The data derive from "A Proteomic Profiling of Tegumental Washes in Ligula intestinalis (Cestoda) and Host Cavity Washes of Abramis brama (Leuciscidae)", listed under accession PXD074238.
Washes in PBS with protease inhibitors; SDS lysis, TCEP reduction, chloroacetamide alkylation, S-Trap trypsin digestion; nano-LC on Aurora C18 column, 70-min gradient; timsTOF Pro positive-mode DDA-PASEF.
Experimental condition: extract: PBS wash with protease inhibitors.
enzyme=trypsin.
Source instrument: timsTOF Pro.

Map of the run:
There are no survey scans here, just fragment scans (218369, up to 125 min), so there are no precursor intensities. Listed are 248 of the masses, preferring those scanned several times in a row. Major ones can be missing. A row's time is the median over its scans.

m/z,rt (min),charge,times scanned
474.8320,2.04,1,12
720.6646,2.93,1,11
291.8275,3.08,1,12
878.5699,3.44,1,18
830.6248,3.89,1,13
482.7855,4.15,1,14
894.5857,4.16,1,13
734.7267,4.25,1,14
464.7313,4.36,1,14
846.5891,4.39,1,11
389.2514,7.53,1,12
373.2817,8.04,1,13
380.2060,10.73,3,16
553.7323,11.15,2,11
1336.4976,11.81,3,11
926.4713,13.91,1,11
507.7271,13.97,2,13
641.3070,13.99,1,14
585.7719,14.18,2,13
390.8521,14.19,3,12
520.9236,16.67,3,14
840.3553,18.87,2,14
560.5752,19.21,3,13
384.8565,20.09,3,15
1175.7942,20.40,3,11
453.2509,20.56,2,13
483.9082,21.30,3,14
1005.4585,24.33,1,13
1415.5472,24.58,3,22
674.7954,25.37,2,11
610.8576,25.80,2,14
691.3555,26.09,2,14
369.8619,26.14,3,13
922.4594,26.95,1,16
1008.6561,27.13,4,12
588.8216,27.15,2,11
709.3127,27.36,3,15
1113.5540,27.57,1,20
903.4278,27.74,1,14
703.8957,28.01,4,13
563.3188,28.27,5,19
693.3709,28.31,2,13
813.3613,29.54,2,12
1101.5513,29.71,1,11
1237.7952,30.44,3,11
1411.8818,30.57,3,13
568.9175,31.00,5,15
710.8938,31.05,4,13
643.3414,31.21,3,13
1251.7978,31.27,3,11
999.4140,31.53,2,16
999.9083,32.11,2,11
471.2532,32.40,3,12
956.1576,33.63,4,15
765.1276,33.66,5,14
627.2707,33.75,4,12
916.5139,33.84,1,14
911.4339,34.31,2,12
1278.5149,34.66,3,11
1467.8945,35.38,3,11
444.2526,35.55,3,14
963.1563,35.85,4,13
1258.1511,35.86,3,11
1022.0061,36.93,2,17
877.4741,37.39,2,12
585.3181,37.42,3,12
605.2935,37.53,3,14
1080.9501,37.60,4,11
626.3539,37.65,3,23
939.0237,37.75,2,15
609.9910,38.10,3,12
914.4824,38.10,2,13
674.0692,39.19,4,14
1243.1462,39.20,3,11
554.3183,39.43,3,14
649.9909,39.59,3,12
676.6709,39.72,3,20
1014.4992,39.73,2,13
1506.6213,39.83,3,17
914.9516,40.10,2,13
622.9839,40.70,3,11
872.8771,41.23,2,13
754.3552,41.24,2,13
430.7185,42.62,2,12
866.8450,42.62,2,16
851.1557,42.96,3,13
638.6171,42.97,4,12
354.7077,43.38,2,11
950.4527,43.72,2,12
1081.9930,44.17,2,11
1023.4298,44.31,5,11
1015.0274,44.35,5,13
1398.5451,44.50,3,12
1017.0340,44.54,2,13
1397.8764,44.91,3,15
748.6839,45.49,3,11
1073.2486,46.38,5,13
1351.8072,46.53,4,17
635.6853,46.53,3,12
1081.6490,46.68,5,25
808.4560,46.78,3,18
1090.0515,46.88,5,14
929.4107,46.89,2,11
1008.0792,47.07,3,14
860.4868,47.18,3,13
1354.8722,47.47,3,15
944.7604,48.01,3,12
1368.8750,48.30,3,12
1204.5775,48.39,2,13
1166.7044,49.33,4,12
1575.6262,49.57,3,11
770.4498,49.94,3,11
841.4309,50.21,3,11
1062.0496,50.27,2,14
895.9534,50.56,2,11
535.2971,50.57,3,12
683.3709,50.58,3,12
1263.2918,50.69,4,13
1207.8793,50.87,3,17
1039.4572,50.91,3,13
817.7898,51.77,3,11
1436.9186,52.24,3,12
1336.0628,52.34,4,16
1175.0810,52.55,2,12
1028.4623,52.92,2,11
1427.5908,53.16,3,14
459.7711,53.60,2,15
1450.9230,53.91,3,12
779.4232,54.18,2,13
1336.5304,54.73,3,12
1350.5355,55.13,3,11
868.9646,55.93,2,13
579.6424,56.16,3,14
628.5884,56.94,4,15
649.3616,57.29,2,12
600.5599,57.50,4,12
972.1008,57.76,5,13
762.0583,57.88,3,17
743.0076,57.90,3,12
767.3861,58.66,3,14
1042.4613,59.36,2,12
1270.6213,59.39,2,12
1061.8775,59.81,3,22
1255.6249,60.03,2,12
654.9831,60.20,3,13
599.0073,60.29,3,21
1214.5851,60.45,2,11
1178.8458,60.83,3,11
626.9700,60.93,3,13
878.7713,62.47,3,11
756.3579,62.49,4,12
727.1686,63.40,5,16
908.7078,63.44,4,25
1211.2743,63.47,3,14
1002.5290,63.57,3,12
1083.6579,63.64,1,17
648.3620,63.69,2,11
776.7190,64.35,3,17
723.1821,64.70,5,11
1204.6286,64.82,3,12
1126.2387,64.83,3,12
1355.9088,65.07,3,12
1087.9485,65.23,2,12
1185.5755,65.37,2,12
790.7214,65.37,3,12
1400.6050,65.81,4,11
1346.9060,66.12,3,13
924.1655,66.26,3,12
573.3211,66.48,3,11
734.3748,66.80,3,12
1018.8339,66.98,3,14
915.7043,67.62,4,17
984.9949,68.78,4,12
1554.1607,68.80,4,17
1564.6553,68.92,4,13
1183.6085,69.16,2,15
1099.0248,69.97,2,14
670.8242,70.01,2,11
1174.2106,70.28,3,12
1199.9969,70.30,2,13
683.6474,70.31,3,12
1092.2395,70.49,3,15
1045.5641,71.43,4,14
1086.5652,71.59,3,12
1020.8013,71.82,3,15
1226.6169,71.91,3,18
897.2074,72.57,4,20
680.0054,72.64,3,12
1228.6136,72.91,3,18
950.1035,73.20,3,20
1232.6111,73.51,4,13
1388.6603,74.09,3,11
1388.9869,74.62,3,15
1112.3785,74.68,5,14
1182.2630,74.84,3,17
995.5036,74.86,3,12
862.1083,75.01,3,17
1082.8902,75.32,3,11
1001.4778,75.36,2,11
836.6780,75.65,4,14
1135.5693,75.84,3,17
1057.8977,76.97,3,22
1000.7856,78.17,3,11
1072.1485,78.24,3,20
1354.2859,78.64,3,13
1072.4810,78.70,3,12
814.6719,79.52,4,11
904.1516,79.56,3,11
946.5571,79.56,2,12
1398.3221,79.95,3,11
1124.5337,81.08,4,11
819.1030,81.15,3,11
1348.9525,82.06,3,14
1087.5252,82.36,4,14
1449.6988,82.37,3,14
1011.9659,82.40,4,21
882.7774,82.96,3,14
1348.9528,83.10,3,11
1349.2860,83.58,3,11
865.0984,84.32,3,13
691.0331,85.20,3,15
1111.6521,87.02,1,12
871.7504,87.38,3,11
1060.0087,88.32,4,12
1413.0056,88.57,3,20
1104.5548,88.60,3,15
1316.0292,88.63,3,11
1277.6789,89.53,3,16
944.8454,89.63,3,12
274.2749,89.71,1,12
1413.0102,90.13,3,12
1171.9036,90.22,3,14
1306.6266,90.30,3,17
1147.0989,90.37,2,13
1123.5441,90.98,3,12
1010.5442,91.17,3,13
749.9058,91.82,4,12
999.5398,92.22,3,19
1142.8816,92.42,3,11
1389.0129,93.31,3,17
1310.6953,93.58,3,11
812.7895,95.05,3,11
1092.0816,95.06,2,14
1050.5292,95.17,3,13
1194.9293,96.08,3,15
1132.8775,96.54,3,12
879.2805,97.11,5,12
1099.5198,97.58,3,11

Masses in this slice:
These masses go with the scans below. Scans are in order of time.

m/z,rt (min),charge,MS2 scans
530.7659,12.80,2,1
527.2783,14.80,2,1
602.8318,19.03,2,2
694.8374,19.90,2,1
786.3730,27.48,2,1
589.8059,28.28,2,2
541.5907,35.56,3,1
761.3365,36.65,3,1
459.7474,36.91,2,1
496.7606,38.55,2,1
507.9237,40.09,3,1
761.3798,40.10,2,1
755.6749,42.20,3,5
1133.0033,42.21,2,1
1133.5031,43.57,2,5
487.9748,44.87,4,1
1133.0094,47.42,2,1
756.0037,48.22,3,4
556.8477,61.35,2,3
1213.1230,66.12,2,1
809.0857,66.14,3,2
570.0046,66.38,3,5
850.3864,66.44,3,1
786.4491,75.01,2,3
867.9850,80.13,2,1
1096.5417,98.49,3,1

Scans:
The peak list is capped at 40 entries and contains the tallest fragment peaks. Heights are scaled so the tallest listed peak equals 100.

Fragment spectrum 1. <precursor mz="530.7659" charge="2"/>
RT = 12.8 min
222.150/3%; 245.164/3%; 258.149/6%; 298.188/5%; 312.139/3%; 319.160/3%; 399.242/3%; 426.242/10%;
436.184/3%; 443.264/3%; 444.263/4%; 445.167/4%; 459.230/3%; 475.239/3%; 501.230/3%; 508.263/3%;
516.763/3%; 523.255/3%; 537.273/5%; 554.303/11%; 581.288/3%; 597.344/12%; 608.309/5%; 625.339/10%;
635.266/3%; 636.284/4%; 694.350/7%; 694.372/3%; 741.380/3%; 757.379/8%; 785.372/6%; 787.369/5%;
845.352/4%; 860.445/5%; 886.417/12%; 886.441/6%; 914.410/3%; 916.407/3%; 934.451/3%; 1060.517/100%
Rank 1: [Formyl]-RIQQAC[Carbamidomethyl]EK
Estimated probability: 70%
Lower-ranked matches: something else (prob. 30%)
Explained peaks:
1060.517	p
597.344	a5
886.417	a7
554.303	b4
426.242	b3
625.339	b5
757.379	a6
785.372	b6
608.309	b5-NH3
537.273	b4-NH3
298.188	b2
914.410	b7
436.184	y3

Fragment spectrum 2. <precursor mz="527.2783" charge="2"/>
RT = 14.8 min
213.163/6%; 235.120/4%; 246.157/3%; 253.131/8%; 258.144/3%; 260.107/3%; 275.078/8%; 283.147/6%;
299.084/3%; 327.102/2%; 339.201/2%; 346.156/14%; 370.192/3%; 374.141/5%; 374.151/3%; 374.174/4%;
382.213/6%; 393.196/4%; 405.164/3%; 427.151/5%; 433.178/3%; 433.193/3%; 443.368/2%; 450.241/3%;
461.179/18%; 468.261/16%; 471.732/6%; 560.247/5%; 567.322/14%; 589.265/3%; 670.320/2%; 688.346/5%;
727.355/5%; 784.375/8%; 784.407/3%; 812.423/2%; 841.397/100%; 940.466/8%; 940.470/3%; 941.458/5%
Rank 1: IVGGC[Carbamidomethyl]VSKPH
Estimated probability: 99%
Explained peaks:
841.397	y8
468.261	y4
567.322	y5
784.375	y7
940.466	y9
253.131	y2
275.078	int. GGC[Carbamidomethyl]
213.163	b2
727.355	y6
235.120	y2-H2O
374.151	int. VGGC[Carbamidomethyl]
260.107	int. C[Carbamidomethyl]V
784.407	b8-NH3
450.241	y4-H2O

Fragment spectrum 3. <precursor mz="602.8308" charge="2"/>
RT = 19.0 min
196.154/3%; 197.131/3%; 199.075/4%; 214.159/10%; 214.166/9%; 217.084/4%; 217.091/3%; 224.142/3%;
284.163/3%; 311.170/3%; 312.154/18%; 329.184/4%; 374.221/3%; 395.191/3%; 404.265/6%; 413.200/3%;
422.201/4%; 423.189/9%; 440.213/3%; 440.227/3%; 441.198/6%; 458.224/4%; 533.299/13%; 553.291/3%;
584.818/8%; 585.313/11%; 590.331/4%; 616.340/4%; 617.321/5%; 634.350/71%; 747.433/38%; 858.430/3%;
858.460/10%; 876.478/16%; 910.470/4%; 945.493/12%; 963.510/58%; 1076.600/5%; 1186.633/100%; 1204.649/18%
Rank 1: QLSELTT[Formyl]TKR
Estimated probability: 75%
Lower-ranked matches: QLSELTTTK[Formyl]R (prob. 10%); QLSELTTT[Formyl]KR (prob. 5%)
Explained peaks for the leading candidate:
634.350	y5
963.510	y8
747.433	y6
1204.649	p
312.154	b3-NH3
876.478	y7
533.299	y4
945.493	y8-H2O
214.159	a2
858.460	y7-H2O
404.265	y3
441.198	b4-NH3
617.321	y5-NH3
1076.600	y9
616.340	y5-H2O
458.224	b4
329.184	b3
553.291	b5-H2O
224.142	b2-H2O
440.213	b4-H2O
374.221	y6++
311.170	b3-H2O

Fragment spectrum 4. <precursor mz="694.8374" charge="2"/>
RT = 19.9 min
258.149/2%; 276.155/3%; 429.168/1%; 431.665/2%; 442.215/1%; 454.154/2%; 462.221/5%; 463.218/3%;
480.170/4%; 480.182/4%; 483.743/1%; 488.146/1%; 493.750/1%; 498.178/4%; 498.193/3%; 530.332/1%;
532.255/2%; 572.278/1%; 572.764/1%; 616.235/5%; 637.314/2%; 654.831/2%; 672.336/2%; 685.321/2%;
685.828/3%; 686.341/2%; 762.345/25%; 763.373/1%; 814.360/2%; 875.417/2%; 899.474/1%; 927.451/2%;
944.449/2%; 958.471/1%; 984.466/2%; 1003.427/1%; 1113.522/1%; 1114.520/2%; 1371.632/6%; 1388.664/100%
Rank 1: DLQGRDELGEEK
Estimated probability: 90%
Explained peaks:
1388.664	p
462.221	y4
685.828	p-H2O++
276.155	y2
927.451	b8
685.321	b6
814.360	b7
984.466	b9
1114.520	b10 13C
686.341	y6-H2O
637.314	y11++
258.149	y2-H2O
1113.522	b10
572.278	y10-NH3++
483.743	b9-H2O++

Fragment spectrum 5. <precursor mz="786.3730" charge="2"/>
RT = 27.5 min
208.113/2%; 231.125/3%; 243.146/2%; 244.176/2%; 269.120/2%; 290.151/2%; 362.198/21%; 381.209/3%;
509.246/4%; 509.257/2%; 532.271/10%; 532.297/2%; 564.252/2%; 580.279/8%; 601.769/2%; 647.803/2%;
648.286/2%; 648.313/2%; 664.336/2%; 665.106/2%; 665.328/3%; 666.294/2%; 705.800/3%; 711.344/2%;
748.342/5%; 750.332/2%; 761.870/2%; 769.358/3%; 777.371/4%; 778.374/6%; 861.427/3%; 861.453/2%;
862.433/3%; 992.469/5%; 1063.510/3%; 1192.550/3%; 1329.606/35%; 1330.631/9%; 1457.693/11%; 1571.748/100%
Rank 1: NKHEAMITDLEDR
Estimated probability: 99%
Explained peaks:
1571.748	p
1329.606	y11
362.198	b3-H2O
1457.693	y12
532.271	y4
580.279	b5
992.469	y8
748.342	y6
777.371	p-H2O++
509.246	b4
861.427	y7
1192.550	y10
1063.510	y9
290.151	y2
243.146	b2

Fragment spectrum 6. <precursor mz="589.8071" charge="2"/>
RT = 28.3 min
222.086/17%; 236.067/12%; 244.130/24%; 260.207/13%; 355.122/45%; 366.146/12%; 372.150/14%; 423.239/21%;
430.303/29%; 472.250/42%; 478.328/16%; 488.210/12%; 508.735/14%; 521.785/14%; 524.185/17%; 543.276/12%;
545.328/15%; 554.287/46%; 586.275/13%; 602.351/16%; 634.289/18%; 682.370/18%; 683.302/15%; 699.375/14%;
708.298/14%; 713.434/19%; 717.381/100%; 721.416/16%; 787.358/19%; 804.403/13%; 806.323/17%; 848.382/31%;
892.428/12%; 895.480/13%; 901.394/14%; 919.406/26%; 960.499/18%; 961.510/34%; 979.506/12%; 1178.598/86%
Rank 1: AFDKDGDGLIK
Estimated probability: 98%
Explained peaks:
717.381	y7
1178.598	p
554.287	y10++
430.303	y4
919.406	b9
423.239	y8++
960.499	y9
634.289	b6
806.323	b8
602.351	y6
545.328	y5
901.394	b9-H2O
699.375	y7-H2O

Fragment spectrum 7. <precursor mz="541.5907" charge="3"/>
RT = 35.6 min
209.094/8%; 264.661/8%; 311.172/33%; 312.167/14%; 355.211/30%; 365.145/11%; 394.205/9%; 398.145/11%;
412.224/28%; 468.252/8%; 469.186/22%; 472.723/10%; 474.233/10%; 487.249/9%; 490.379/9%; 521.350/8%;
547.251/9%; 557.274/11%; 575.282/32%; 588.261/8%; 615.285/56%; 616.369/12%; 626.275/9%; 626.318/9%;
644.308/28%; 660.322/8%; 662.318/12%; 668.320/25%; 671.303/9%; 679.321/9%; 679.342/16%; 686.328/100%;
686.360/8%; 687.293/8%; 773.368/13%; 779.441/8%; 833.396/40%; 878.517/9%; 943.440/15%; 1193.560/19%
Rank 1: TPVNYSQFAEMHAK
Estimated probability: 99%
Explained peaks:
686.328	y6
615.285	y5
833.396	y7
311.172	int. PVN
575.282	b5
355.211	y3
644.308	b6-H2O
412.224	b4
668.320	y6-H2O
469.186	int. AEMH
1193.560	y10-H2O
943.440	y8-H2O
662.318	b6
365.145	int. NYS
557.274	b5-H2O
474.233	int. PVNY
472.723	y8-NH3++
394.205	b4-H2O

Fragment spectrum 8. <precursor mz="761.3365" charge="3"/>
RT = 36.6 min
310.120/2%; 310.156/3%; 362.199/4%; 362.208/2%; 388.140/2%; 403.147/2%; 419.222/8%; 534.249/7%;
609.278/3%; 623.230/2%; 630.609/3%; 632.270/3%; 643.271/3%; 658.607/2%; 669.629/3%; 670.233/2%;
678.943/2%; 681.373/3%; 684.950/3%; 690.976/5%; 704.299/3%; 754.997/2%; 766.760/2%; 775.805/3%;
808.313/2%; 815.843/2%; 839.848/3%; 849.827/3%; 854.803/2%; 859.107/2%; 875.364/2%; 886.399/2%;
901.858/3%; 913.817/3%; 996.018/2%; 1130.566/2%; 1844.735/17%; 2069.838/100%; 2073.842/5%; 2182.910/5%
Rank 1: VIPQFM[Oxidation]C[Carbamidomethyl]QGGDFTNHN[Deamidated]GTGGK
Estimated probability: 80%
Lower-ranked matches: VIP[Oxidation]QFMC[Carbamidomethyl]QGGDFTNHN[Deamidated]GTGGK (prob. 10%)
Explained peaks for the leading candidate:
2069.838	y19
1844.735	y17
419.222	y5
534.249	y6
2182.910	y20
775.805	y15++
362.208	y4
886.399	y9
808.313	int. PQFM[Oxidation]C[Carbamidomethyl]Q
875.364	b7-NH3

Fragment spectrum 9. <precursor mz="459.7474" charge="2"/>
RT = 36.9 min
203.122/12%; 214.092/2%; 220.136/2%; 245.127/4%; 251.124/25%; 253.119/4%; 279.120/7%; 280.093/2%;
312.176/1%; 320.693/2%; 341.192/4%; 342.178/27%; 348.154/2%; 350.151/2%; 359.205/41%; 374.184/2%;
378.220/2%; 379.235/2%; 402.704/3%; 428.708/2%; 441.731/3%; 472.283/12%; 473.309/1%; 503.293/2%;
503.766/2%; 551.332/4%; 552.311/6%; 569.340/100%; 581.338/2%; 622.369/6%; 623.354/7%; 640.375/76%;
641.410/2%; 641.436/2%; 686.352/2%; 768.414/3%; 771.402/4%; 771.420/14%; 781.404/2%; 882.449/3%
Rank 1: FMAPLPSR
Estimated probability: 99%
Explained peaks:
569.340	y5
640.375	y6
359.205	y3
342.178	y3-NH3
251.124	a2
771.420	y7
472.283	y4
623.354	y6-NH3
279.120	b2
622.369	y6-H2O
552.311	y5-NH3
245.127	y2-NH3
551.332	y5-H2O
341.192	y3-H2O
379.235	int. APLP
350.151	b3
320.693	y6++
312.176	y6-NH3++

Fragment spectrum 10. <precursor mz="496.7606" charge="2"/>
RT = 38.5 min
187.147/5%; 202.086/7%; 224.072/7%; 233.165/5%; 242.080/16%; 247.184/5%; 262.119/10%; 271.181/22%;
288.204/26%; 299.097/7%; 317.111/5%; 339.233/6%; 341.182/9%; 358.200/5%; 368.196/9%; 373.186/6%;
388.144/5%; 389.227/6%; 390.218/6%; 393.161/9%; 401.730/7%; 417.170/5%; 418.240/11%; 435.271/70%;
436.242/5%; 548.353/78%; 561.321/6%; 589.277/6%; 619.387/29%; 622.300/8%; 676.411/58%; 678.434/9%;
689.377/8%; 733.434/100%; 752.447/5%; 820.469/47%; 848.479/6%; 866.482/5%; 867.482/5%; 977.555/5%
Rank 1: GDSGGALFLR
Estimated probability: 99%
Explained peaks:
733.434	y7
548.353	y4
435.271	y3
676.411	y6
820.469	y8
619.387	y5
288.204	y2
271.181	y2-NH3
242.080	b3-H2O
418.240	y3-NH3
401.730	y8-H2O++
299.097	b4-H2O
317.111	b4

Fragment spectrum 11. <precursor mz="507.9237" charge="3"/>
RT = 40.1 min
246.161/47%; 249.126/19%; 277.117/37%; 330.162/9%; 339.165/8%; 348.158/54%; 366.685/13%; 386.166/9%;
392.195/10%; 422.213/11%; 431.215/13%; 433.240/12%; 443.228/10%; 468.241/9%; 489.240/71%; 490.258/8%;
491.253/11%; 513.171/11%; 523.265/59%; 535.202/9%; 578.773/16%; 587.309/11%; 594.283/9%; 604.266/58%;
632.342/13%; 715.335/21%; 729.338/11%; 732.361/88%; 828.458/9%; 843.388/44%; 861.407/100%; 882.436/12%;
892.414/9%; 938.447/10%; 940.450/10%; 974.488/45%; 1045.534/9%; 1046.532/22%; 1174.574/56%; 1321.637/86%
Rank 1: SLFEAIEKDQDAR
Estimated probability: 99%
Explained peaks:
861.407	y7
732.361	y6
1321.637	y11
489.240	y4
523.265	y9++
604.266	y5
1174.574	y10
974.488	y8
843.388	y7-H2O
277.117	int. FE
715.335	y6-NH3
249.126	int. FE-CO
578.773	y10-H2O++
366.685	y6++
392.195	y10+++
1045.534	y9

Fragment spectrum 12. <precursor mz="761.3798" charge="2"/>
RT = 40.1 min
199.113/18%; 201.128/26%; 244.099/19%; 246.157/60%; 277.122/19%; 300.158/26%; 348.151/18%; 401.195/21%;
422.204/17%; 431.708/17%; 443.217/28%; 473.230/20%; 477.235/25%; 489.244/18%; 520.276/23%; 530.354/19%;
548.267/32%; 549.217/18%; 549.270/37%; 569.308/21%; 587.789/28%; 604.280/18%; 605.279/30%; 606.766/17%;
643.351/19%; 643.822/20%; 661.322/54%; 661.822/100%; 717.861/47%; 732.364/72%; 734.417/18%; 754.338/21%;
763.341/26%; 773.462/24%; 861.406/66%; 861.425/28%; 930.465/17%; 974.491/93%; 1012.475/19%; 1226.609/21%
The same neutral mass as scan 11, at another charge and at about the same time. Recurring here: scan 11's y4, y6, y7 and y8.
Rank 1: SLFEAIEKDQDAR
Estimated probability: 99%
Explained peaks:
974.491	y8
732.364	y6
861.406	y7
246.157	y2
661.322	y11++
717.861	y12++
548.267	b5
443.217	int. EAIE
587.789	y10++
477.235	b4
520.276	a5
643.351	b6-H2O
489.244	y4
422.204	y7-H2O++

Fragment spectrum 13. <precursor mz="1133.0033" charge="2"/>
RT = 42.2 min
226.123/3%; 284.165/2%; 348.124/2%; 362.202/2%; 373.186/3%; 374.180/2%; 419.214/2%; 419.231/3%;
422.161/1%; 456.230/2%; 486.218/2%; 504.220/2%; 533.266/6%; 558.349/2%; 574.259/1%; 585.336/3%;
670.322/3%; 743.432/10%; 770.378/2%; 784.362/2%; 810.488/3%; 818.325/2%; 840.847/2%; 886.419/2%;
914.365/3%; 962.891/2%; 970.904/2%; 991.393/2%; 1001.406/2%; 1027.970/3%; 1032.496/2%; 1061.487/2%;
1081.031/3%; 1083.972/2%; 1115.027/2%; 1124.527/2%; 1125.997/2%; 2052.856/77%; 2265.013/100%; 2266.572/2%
Rank 1: VIPQFMC[Carbamidomethyl]QGGDFTNHNGTGGK
Estimated probability: 99%
Explained peaks:
2265.013	p
2052.856	y19
533.266	y6
914.365	y17++
585.336	b5
670.322	y7
373.186	int. PQF
840.847	y16++
362.202	y4
784.362	y8
1032.496	y10
1061.487	b9
574.259	y11++

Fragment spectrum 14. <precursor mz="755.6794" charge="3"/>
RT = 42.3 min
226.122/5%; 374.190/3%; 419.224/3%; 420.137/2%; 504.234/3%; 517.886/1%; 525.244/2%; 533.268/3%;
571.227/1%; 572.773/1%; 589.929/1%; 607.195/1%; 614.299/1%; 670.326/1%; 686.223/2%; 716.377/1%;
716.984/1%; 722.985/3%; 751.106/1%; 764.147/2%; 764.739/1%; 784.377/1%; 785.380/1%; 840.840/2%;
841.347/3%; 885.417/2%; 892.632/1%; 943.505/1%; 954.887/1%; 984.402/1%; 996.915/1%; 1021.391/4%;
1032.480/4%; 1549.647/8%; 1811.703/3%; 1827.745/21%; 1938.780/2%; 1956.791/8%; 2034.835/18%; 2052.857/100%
The same neutral mass as scan 13, at another charge and at about the same time. The peaks in common include that scan's y6, y7, y8, y10, y16++ and y19.
Rank 1: VIPQFMC[Carbamidomethyl]QGGDFTNHNGTGGK
Estimated probability: 99%
Explained peaks:
2052.857	y19
1827.745	y17
2034.835	y19-H2O
1549.647	y15
1032.480	y10
419.224	y5
533.268	y6
841.347	y16++ 13C
885.417	y9
420.137	int. MC[Carbamidomethyl]Q
1938.780	y18-NH3
840.840	y16++
670.326	y7
716.377	b6
784.377	y8

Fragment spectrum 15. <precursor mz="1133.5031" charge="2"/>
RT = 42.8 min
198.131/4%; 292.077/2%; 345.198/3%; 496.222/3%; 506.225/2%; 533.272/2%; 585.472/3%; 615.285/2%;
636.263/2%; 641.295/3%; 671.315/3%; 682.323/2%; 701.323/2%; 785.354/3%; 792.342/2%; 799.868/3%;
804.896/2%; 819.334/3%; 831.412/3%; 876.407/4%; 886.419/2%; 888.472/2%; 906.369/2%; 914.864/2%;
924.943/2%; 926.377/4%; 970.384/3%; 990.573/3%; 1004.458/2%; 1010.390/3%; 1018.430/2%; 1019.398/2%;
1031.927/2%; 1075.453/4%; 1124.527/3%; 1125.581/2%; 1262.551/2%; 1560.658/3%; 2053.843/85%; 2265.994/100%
Rank 1: VIPQFMC[Carbamidomethyl]QGGDFTNHN[Deamidated]GTGGK
Estimated probability: 30%
Lower-ranked matches: VIPQFMC[Carbamidomethyl]QGGDFTN[Deamidated]HNGTGGK (prob. 5%); something else (prob. 65%)
Explained peaks for the leading candidate:
2265.994	p
2053.843	y19
876.407	b7
1075.453	y20-NH3++
671.315	y7
970.384	y18-NH3++
785.354	y8
886.419	y9
914.864	y17++
292.077	int. MC[Carbamidomethyl]
1004.458	b8
1018.430	y19-H2O++
1031.927	b19++
1262.551	y13
906.369	y17-NH3++

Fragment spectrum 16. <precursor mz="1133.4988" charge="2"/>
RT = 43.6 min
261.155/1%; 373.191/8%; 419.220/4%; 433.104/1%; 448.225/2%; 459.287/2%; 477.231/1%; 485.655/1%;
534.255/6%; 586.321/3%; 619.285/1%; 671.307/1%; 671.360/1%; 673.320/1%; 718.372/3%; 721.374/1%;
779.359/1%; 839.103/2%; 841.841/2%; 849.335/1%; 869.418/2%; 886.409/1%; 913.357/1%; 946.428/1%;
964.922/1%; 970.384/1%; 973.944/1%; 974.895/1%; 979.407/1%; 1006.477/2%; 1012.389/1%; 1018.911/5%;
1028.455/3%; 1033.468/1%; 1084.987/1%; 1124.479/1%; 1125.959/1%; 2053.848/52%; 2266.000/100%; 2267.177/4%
Compared with scan 14, this peptide measures about 0.97 Da heavier. The peaks in common include scan 14's y5. Shifted by that mass: that scan's y7 to 671.307, y10 to 1033.468, y19 to 2053.848.
Rank 1: VIPQFMC[Carbamidomethyl]QGGDFTNHN[Deamidated]GTGGK
Estimated probability: 90%
Explained peaks:
2266.000	p
2053.848	y19
534.255	y6
1018.911	y19-NH3++
419.220	y5
261.155	y3
886.409	y9
970.384	y18-NH3++
1033.468	y10
1124.479	p-H2O++
671.307	y7

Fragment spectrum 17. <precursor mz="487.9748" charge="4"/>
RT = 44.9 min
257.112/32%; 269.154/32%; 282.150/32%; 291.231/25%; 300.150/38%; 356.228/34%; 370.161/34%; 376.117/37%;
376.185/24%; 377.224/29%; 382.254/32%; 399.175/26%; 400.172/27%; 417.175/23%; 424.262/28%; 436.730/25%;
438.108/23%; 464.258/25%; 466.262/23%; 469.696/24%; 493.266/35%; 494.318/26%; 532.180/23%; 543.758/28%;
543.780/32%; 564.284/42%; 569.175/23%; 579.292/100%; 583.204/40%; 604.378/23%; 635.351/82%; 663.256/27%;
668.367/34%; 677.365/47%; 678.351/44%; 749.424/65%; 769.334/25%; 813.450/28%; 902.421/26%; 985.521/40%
Rank 1: unassigned

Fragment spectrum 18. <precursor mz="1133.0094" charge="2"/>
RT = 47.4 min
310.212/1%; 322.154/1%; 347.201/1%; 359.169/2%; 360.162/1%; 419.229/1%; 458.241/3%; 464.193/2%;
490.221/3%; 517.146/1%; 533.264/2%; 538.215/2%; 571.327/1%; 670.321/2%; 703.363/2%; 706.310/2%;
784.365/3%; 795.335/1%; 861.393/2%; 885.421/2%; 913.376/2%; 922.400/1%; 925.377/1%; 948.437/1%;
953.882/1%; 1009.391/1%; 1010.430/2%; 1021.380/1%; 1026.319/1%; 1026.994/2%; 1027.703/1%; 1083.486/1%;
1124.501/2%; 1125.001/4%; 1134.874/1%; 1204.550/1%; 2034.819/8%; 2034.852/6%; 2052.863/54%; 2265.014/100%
The same neutral mass as scan 14, in a different charge state, but 5 min later. Shared peaks include that scan's y5, y6, y7, y8, y9 and y19.
Rank 1: VIPQFMC[Carbamidomethyl]QGGDFTNHNGTGGK
Estimated probability: 90%
Explained peaks:
2265.014	p
2052.863	y19
2034.852	y19-H2O
1125.001	p-NH3++ 13C
784.365	y8
533.264	y6
885.421	y9
1124.501	p-NH3++
670.321	y7
1204.550	y12
310.212	b3
1083.486	y20++
419.229	y5

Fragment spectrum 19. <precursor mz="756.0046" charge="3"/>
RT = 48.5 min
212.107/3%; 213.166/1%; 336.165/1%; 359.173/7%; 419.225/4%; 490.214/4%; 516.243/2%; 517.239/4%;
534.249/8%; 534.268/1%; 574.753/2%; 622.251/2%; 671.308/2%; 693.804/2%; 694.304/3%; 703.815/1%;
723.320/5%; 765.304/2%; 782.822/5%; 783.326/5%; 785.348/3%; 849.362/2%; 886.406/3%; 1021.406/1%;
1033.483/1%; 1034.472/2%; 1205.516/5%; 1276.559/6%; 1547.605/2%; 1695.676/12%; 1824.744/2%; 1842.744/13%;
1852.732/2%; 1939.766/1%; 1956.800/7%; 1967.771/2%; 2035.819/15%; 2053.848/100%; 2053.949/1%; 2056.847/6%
The same neutral mass as scan 16, at another charge, but 5 min later. The peaks in common include that scan's y5, y6, y7, y9, y10 and y19.
Rank 1: VIPQFMC[Carbamidomethyl]QGGDFTNHN[Deamidated]GTGGK
Estimated probability: 98%
Explained peaks:
2053.848	y19
2035.819	y19-H2O
534.249	y6
1956.800	y18
1205.516	y12
419.225	y5
517.239	y10++
886.406	y9
785.348	y8
671.308	y7
574.753	y11++
516.243	y6-H2O
1939.766	y18-NH3
336.165	y7++
1033.483	y10

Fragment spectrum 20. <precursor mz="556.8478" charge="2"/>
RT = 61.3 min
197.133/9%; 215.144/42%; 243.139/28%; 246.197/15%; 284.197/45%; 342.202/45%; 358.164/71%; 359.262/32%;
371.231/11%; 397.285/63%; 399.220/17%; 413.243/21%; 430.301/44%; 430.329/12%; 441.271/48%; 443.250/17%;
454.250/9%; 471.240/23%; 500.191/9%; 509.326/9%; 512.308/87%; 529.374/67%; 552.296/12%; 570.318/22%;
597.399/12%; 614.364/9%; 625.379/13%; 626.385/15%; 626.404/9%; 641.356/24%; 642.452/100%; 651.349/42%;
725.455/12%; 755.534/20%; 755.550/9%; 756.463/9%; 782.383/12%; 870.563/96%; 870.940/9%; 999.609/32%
Rank 1: LEDILVAIVK
Estimated probability: 50%
Lower-ranked matches: LEDLLVAIVK (prob. 50%)
Explained peaks for the leading candidate:
642.452	y6
870.563	y8
358.164	b3
529.374	y5
441.271	int. DILV
284.197	int. LVA
342.202	int. DIL
430.301	y4
999.609	y9
359.262	y3
471.240	b4
755.534	y7
443.250	a4

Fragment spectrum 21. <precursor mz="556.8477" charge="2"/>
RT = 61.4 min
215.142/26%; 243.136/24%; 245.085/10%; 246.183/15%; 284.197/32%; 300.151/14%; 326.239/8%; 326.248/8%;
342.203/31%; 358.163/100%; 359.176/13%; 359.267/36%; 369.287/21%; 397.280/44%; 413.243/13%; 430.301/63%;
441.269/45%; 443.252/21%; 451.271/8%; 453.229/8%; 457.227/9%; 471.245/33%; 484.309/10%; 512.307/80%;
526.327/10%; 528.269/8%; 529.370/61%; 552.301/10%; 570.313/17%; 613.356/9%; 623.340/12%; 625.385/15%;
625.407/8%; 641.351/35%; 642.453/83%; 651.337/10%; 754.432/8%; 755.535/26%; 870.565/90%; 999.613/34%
Rank 1: LEDILVAIVK
Estimated probability: 50%
Lower-ranked matches: LEDLLVAIVK (prob. 50%)
Explained peaks for the leading candidate:
358.163	b3
870.565	y8
642.453	y6
430.301	y4
529.370	y5
441.269	int. DILV
397.280	int. ILVA
359.267	y3
999.613	y9
471.245	b4
284.197	int. LVA
342.203	int. DIL
755.535	y7
215.142	a2
243.136	b2
443.252	a4
246.183	y2
754.432	b7
453.229	b4-H2O

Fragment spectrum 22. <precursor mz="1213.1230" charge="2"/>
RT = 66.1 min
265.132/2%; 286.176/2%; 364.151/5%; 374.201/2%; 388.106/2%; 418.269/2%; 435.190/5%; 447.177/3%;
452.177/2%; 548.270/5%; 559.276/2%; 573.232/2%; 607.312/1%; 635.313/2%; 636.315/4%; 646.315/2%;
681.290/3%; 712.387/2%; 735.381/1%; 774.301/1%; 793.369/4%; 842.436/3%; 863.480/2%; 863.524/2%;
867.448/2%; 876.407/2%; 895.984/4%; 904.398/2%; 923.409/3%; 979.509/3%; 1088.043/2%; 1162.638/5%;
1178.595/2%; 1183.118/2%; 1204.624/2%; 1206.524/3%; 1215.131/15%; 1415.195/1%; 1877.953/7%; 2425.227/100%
Rank 1: no reliable match

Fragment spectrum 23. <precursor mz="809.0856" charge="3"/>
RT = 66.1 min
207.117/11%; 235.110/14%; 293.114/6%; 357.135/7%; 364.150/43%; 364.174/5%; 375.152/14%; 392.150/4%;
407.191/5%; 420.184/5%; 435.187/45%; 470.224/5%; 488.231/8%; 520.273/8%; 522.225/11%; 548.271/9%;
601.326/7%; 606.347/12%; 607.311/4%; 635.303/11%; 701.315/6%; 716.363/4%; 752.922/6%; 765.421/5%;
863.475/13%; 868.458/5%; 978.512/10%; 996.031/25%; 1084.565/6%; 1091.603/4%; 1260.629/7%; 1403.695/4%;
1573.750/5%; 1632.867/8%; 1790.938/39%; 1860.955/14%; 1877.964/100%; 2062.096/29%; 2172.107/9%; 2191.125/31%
Rank 1: none found

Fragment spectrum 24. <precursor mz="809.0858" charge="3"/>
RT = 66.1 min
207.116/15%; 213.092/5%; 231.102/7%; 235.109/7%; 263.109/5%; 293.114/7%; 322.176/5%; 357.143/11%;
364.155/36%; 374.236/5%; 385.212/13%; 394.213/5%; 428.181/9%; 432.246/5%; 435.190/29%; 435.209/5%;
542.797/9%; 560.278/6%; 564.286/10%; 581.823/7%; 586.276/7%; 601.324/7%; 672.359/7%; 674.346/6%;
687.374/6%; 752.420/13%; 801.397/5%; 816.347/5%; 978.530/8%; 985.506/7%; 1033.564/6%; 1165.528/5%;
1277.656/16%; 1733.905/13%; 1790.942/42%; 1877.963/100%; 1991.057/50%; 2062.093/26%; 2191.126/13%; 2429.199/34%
Rank 1: unassigned

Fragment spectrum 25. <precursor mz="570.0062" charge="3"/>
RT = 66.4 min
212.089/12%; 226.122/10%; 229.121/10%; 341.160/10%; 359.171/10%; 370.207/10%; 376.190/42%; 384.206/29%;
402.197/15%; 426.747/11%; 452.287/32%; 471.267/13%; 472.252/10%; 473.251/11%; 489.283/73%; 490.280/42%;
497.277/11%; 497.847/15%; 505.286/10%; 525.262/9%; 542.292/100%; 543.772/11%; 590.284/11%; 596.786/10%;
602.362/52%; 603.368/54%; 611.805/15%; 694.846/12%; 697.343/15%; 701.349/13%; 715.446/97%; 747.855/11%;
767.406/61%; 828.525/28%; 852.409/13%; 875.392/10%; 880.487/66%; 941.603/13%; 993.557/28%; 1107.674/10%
Rank 1: KQEGIPQVLILLSGGR
Estimated probability: 90%
Explained peaks:
715.446	y7
489.283	y5
880.487	b8
602.362	y6
376.190	y4
993.557	b9
828.525	y8
471.267	y5-H2O
472.252	y5-NH3
359.171	y4-NH3

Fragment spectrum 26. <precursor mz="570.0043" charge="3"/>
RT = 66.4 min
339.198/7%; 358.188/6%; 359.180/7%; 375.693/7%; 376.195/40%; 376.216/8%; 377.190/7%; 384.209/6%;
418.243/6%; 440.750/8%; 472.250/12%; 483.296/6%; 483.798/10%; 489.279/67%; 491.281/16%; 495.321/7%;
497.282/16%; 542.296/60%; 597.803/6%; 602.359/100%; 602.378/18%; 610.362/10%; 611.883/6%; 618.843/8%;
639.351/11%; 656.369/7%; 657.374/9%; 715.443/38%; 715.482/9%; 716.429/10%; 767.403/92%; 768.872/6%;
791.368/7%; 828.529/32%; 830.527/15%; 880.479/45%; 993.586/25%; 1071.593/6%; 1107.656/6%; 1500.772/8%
Same precursor as scan 25 and at about the same time. Shared peaks include that scan's b8, y4, y5, y6, y7 and y8.
Rank 1: KQEGIPQVLILLSGGR
Estimated probability: 90%
Explained peaks:
602.359	y6
489.279	y5
880.479	b8
376.195	y4
715.443	y7
828.529	y8
993.586	b9
497.282	b9++
472.250	y5-NH3
610.362	b11++
440.750	b8++
358.188	y4-H2O

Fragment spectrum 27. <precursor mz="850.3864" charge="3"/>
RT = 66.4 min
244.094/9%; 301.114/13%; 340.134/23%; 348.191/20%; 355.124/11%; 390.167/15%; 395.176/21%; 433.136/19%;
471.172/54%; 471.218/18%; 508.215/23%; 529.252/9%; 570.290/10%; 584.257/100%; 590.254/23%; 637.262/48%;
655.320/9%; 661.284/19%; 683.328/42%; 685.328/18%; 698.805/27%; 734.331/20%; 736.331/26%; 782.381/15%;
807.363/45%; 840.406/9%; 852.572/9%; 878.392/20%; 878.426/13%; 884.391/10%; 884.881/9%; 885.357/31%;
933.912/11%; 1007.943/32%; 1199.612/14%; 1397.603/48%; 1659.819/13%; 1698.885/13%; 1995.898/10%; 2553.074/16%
Rank 1: C[Pyro-carbamidomethyl]PVMLVVGDQAPYEEAAVEC[Carbamidomethyl]NSK
Estimated probability: 70%
Lower-ranked matches: something else (prob. 30%)
Explained peaks:
584.257	b5
471.172	b4
637.262	y5
807.363	y7
683.328	b6
698.805	y12++
736.331	y6
508.215	y4
340.134	b3
395.176	y7-H2O++
348.191	y3
878.392	y8
734.331	y13++
661.284	int. PYEEAA
782.381	b7
390.167	int. PYE
301.114	int. GDQ
933.912	y17++
884.391	y16++
244.094	int. DQ

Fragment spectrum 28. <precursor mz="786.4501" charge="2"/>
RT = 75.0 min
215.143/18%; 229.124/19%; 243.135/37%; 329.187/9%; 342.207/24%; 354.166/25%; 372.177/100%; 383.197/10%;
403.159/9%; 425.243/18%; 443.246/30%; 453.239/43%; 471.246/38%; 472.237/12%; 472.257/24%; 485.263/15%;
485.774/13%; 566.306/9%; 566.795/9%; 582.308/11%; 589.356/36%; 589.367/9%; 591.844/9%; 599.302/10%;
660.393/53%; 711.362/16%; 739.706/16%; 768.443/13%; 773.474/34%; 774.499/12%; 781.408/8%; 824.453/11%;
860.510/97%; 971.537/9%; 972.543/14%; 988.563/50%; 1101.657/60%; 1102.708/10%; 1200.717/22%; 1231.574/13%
Rank 1: not identified

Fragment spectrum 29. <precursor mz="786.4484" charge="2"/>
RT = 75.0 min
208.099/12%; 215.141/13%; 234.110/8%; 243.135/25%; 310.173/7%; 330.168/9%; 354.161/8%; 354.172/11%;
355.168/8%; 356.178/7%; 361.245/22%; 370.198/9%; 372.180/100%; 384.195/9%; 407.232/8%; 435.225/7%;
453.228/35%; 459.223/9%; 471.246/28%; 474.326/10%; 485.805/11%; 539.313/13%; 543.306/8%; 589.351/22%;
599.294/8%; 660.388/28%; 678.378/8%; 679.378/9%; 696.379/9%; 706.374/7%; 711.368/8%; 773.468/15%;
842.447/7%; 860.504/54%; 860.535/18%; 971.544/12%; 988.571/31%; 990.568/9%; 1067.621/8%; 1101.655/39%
Rank 1: unassigned

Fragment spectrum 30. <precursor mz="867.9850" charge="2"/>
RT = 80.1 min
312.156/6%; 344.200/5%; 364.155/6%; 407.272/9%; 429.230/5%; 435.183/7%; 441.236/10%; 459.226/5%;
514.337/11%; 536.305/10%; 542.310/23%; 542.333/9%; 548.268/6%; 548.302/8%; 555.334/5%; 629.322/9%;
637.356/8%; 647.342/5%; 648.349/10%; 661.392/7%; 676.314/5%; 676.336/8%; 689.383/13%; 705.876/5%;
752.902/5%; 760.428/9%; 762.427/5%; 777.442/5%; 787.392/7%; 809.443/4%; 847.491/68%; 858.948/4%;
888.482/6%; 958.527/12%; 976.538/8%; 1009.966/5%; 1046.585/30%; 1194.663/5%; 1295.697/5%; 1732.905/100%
Rank 1: LVLDTFAQPLTELFK
Estimated probability: 99%
Explained peaks:
847.491	y7
1046.585	y9
542.310	b5
689.383	b6
958.527	y8-NH3
441.236	int. PLTE
536.305	y4
760.428	b7
407.272	y3
637.356	y5
661.392	a6
888.482	b8
429.230	int. VLDT
752.902	y13-H2O++

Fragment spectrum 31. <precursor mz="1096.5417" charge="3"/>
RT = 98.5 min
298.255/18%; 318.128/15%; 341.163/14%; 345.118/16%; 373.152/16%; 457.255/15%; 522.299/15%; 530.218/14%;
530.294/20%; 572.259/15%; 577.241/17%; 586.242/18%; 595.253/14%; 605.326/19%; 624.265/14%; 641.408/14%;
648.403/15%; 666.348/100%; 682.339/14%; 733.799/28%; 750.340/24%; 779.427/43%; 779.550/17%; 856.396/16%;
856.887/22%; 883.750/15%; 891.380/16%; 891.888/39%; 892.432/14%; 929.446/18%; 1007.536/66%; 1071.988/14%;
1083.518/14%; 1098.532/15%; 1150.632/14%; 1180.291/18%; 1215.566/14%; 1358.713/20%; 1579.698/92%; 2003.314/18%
Rank 1: MFQSTAGSGGVQEDALMAVSTLVEVLGSDFLK
Estimated probability: 60%
Lower-ranked matches: something else (prob. 40%)
Explained peaks:
666.348	y6
1579.698	b16
1007.536	y9
779.427	y7
577.241	b5-H2O
595.253	b5

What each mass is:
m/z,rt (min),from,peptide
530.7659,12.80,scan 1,[Formyl]-RIQQAC[Carbamidomethyl]EK (uncertain)
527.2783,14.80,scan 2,IVGGC[Carbamidomethyl]VSKPH
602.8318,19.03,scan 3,QLSELTT[Formyl]TKR (site uncertain)
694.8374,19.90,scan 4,DLQGRDELGEEK
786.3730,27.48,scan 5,NKHEAMITDLEDR
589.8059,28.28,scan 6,AFDKDGDGLIK
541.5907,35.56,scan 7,TPVNYSQFAEMHAK
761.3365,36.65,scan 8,VIPQFM[Oxidation]C[Carbamidomethyl]QGGDFTNHN[Deamidated]GTGGK (site uncertain)
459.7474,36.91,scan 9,FMAPLPSR
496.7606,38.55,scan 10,GDSGGALFLR
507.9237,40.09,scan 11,SLFEAIEKDQDAR
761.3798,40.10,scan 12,SLFEAIEKDQDAR
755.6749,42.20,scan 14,VIPQFMC[Carbamidomethyl]QGGDFTNHNGTGGK
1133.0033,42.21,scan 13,VIPQFMC[Carbamidomethyl]QGGDFTNHNGTGGK
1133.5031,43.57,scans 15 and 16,VIPQFMC[Carbamidomethyl]QGGDFTNHN[Deamidated]GTGGK
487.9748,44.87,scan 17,unassigned
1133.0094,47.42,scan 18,VIPQFMC[Carbamidomethyl]QGGDFTNHNGTGGK
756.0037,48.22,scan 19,VIPQFMC[Carbamidomethyl]QGGDFTNHN[Deamidated]GTGGK
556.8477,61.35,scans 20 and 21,LEDILVAIVK (I or L uncertain)
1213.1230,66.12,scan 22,unassigned
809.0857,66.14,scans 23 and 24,unassigned
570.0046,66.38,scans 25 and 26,KQEGIPQVLILLSGGR
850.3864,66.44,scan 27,C[Pyro-carbamidomethyl]PVMLVVGDQAPYEEAAVEC[Carbamidomethyl]NSK (uncertain)
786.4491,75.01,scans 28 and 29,unassigned
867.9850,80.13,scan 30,LVLDTFAQPLTELFK
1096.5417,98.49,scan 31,MFQSTAGSGGVQEDALMAVSTLVEVLGSDFLK (uncertain)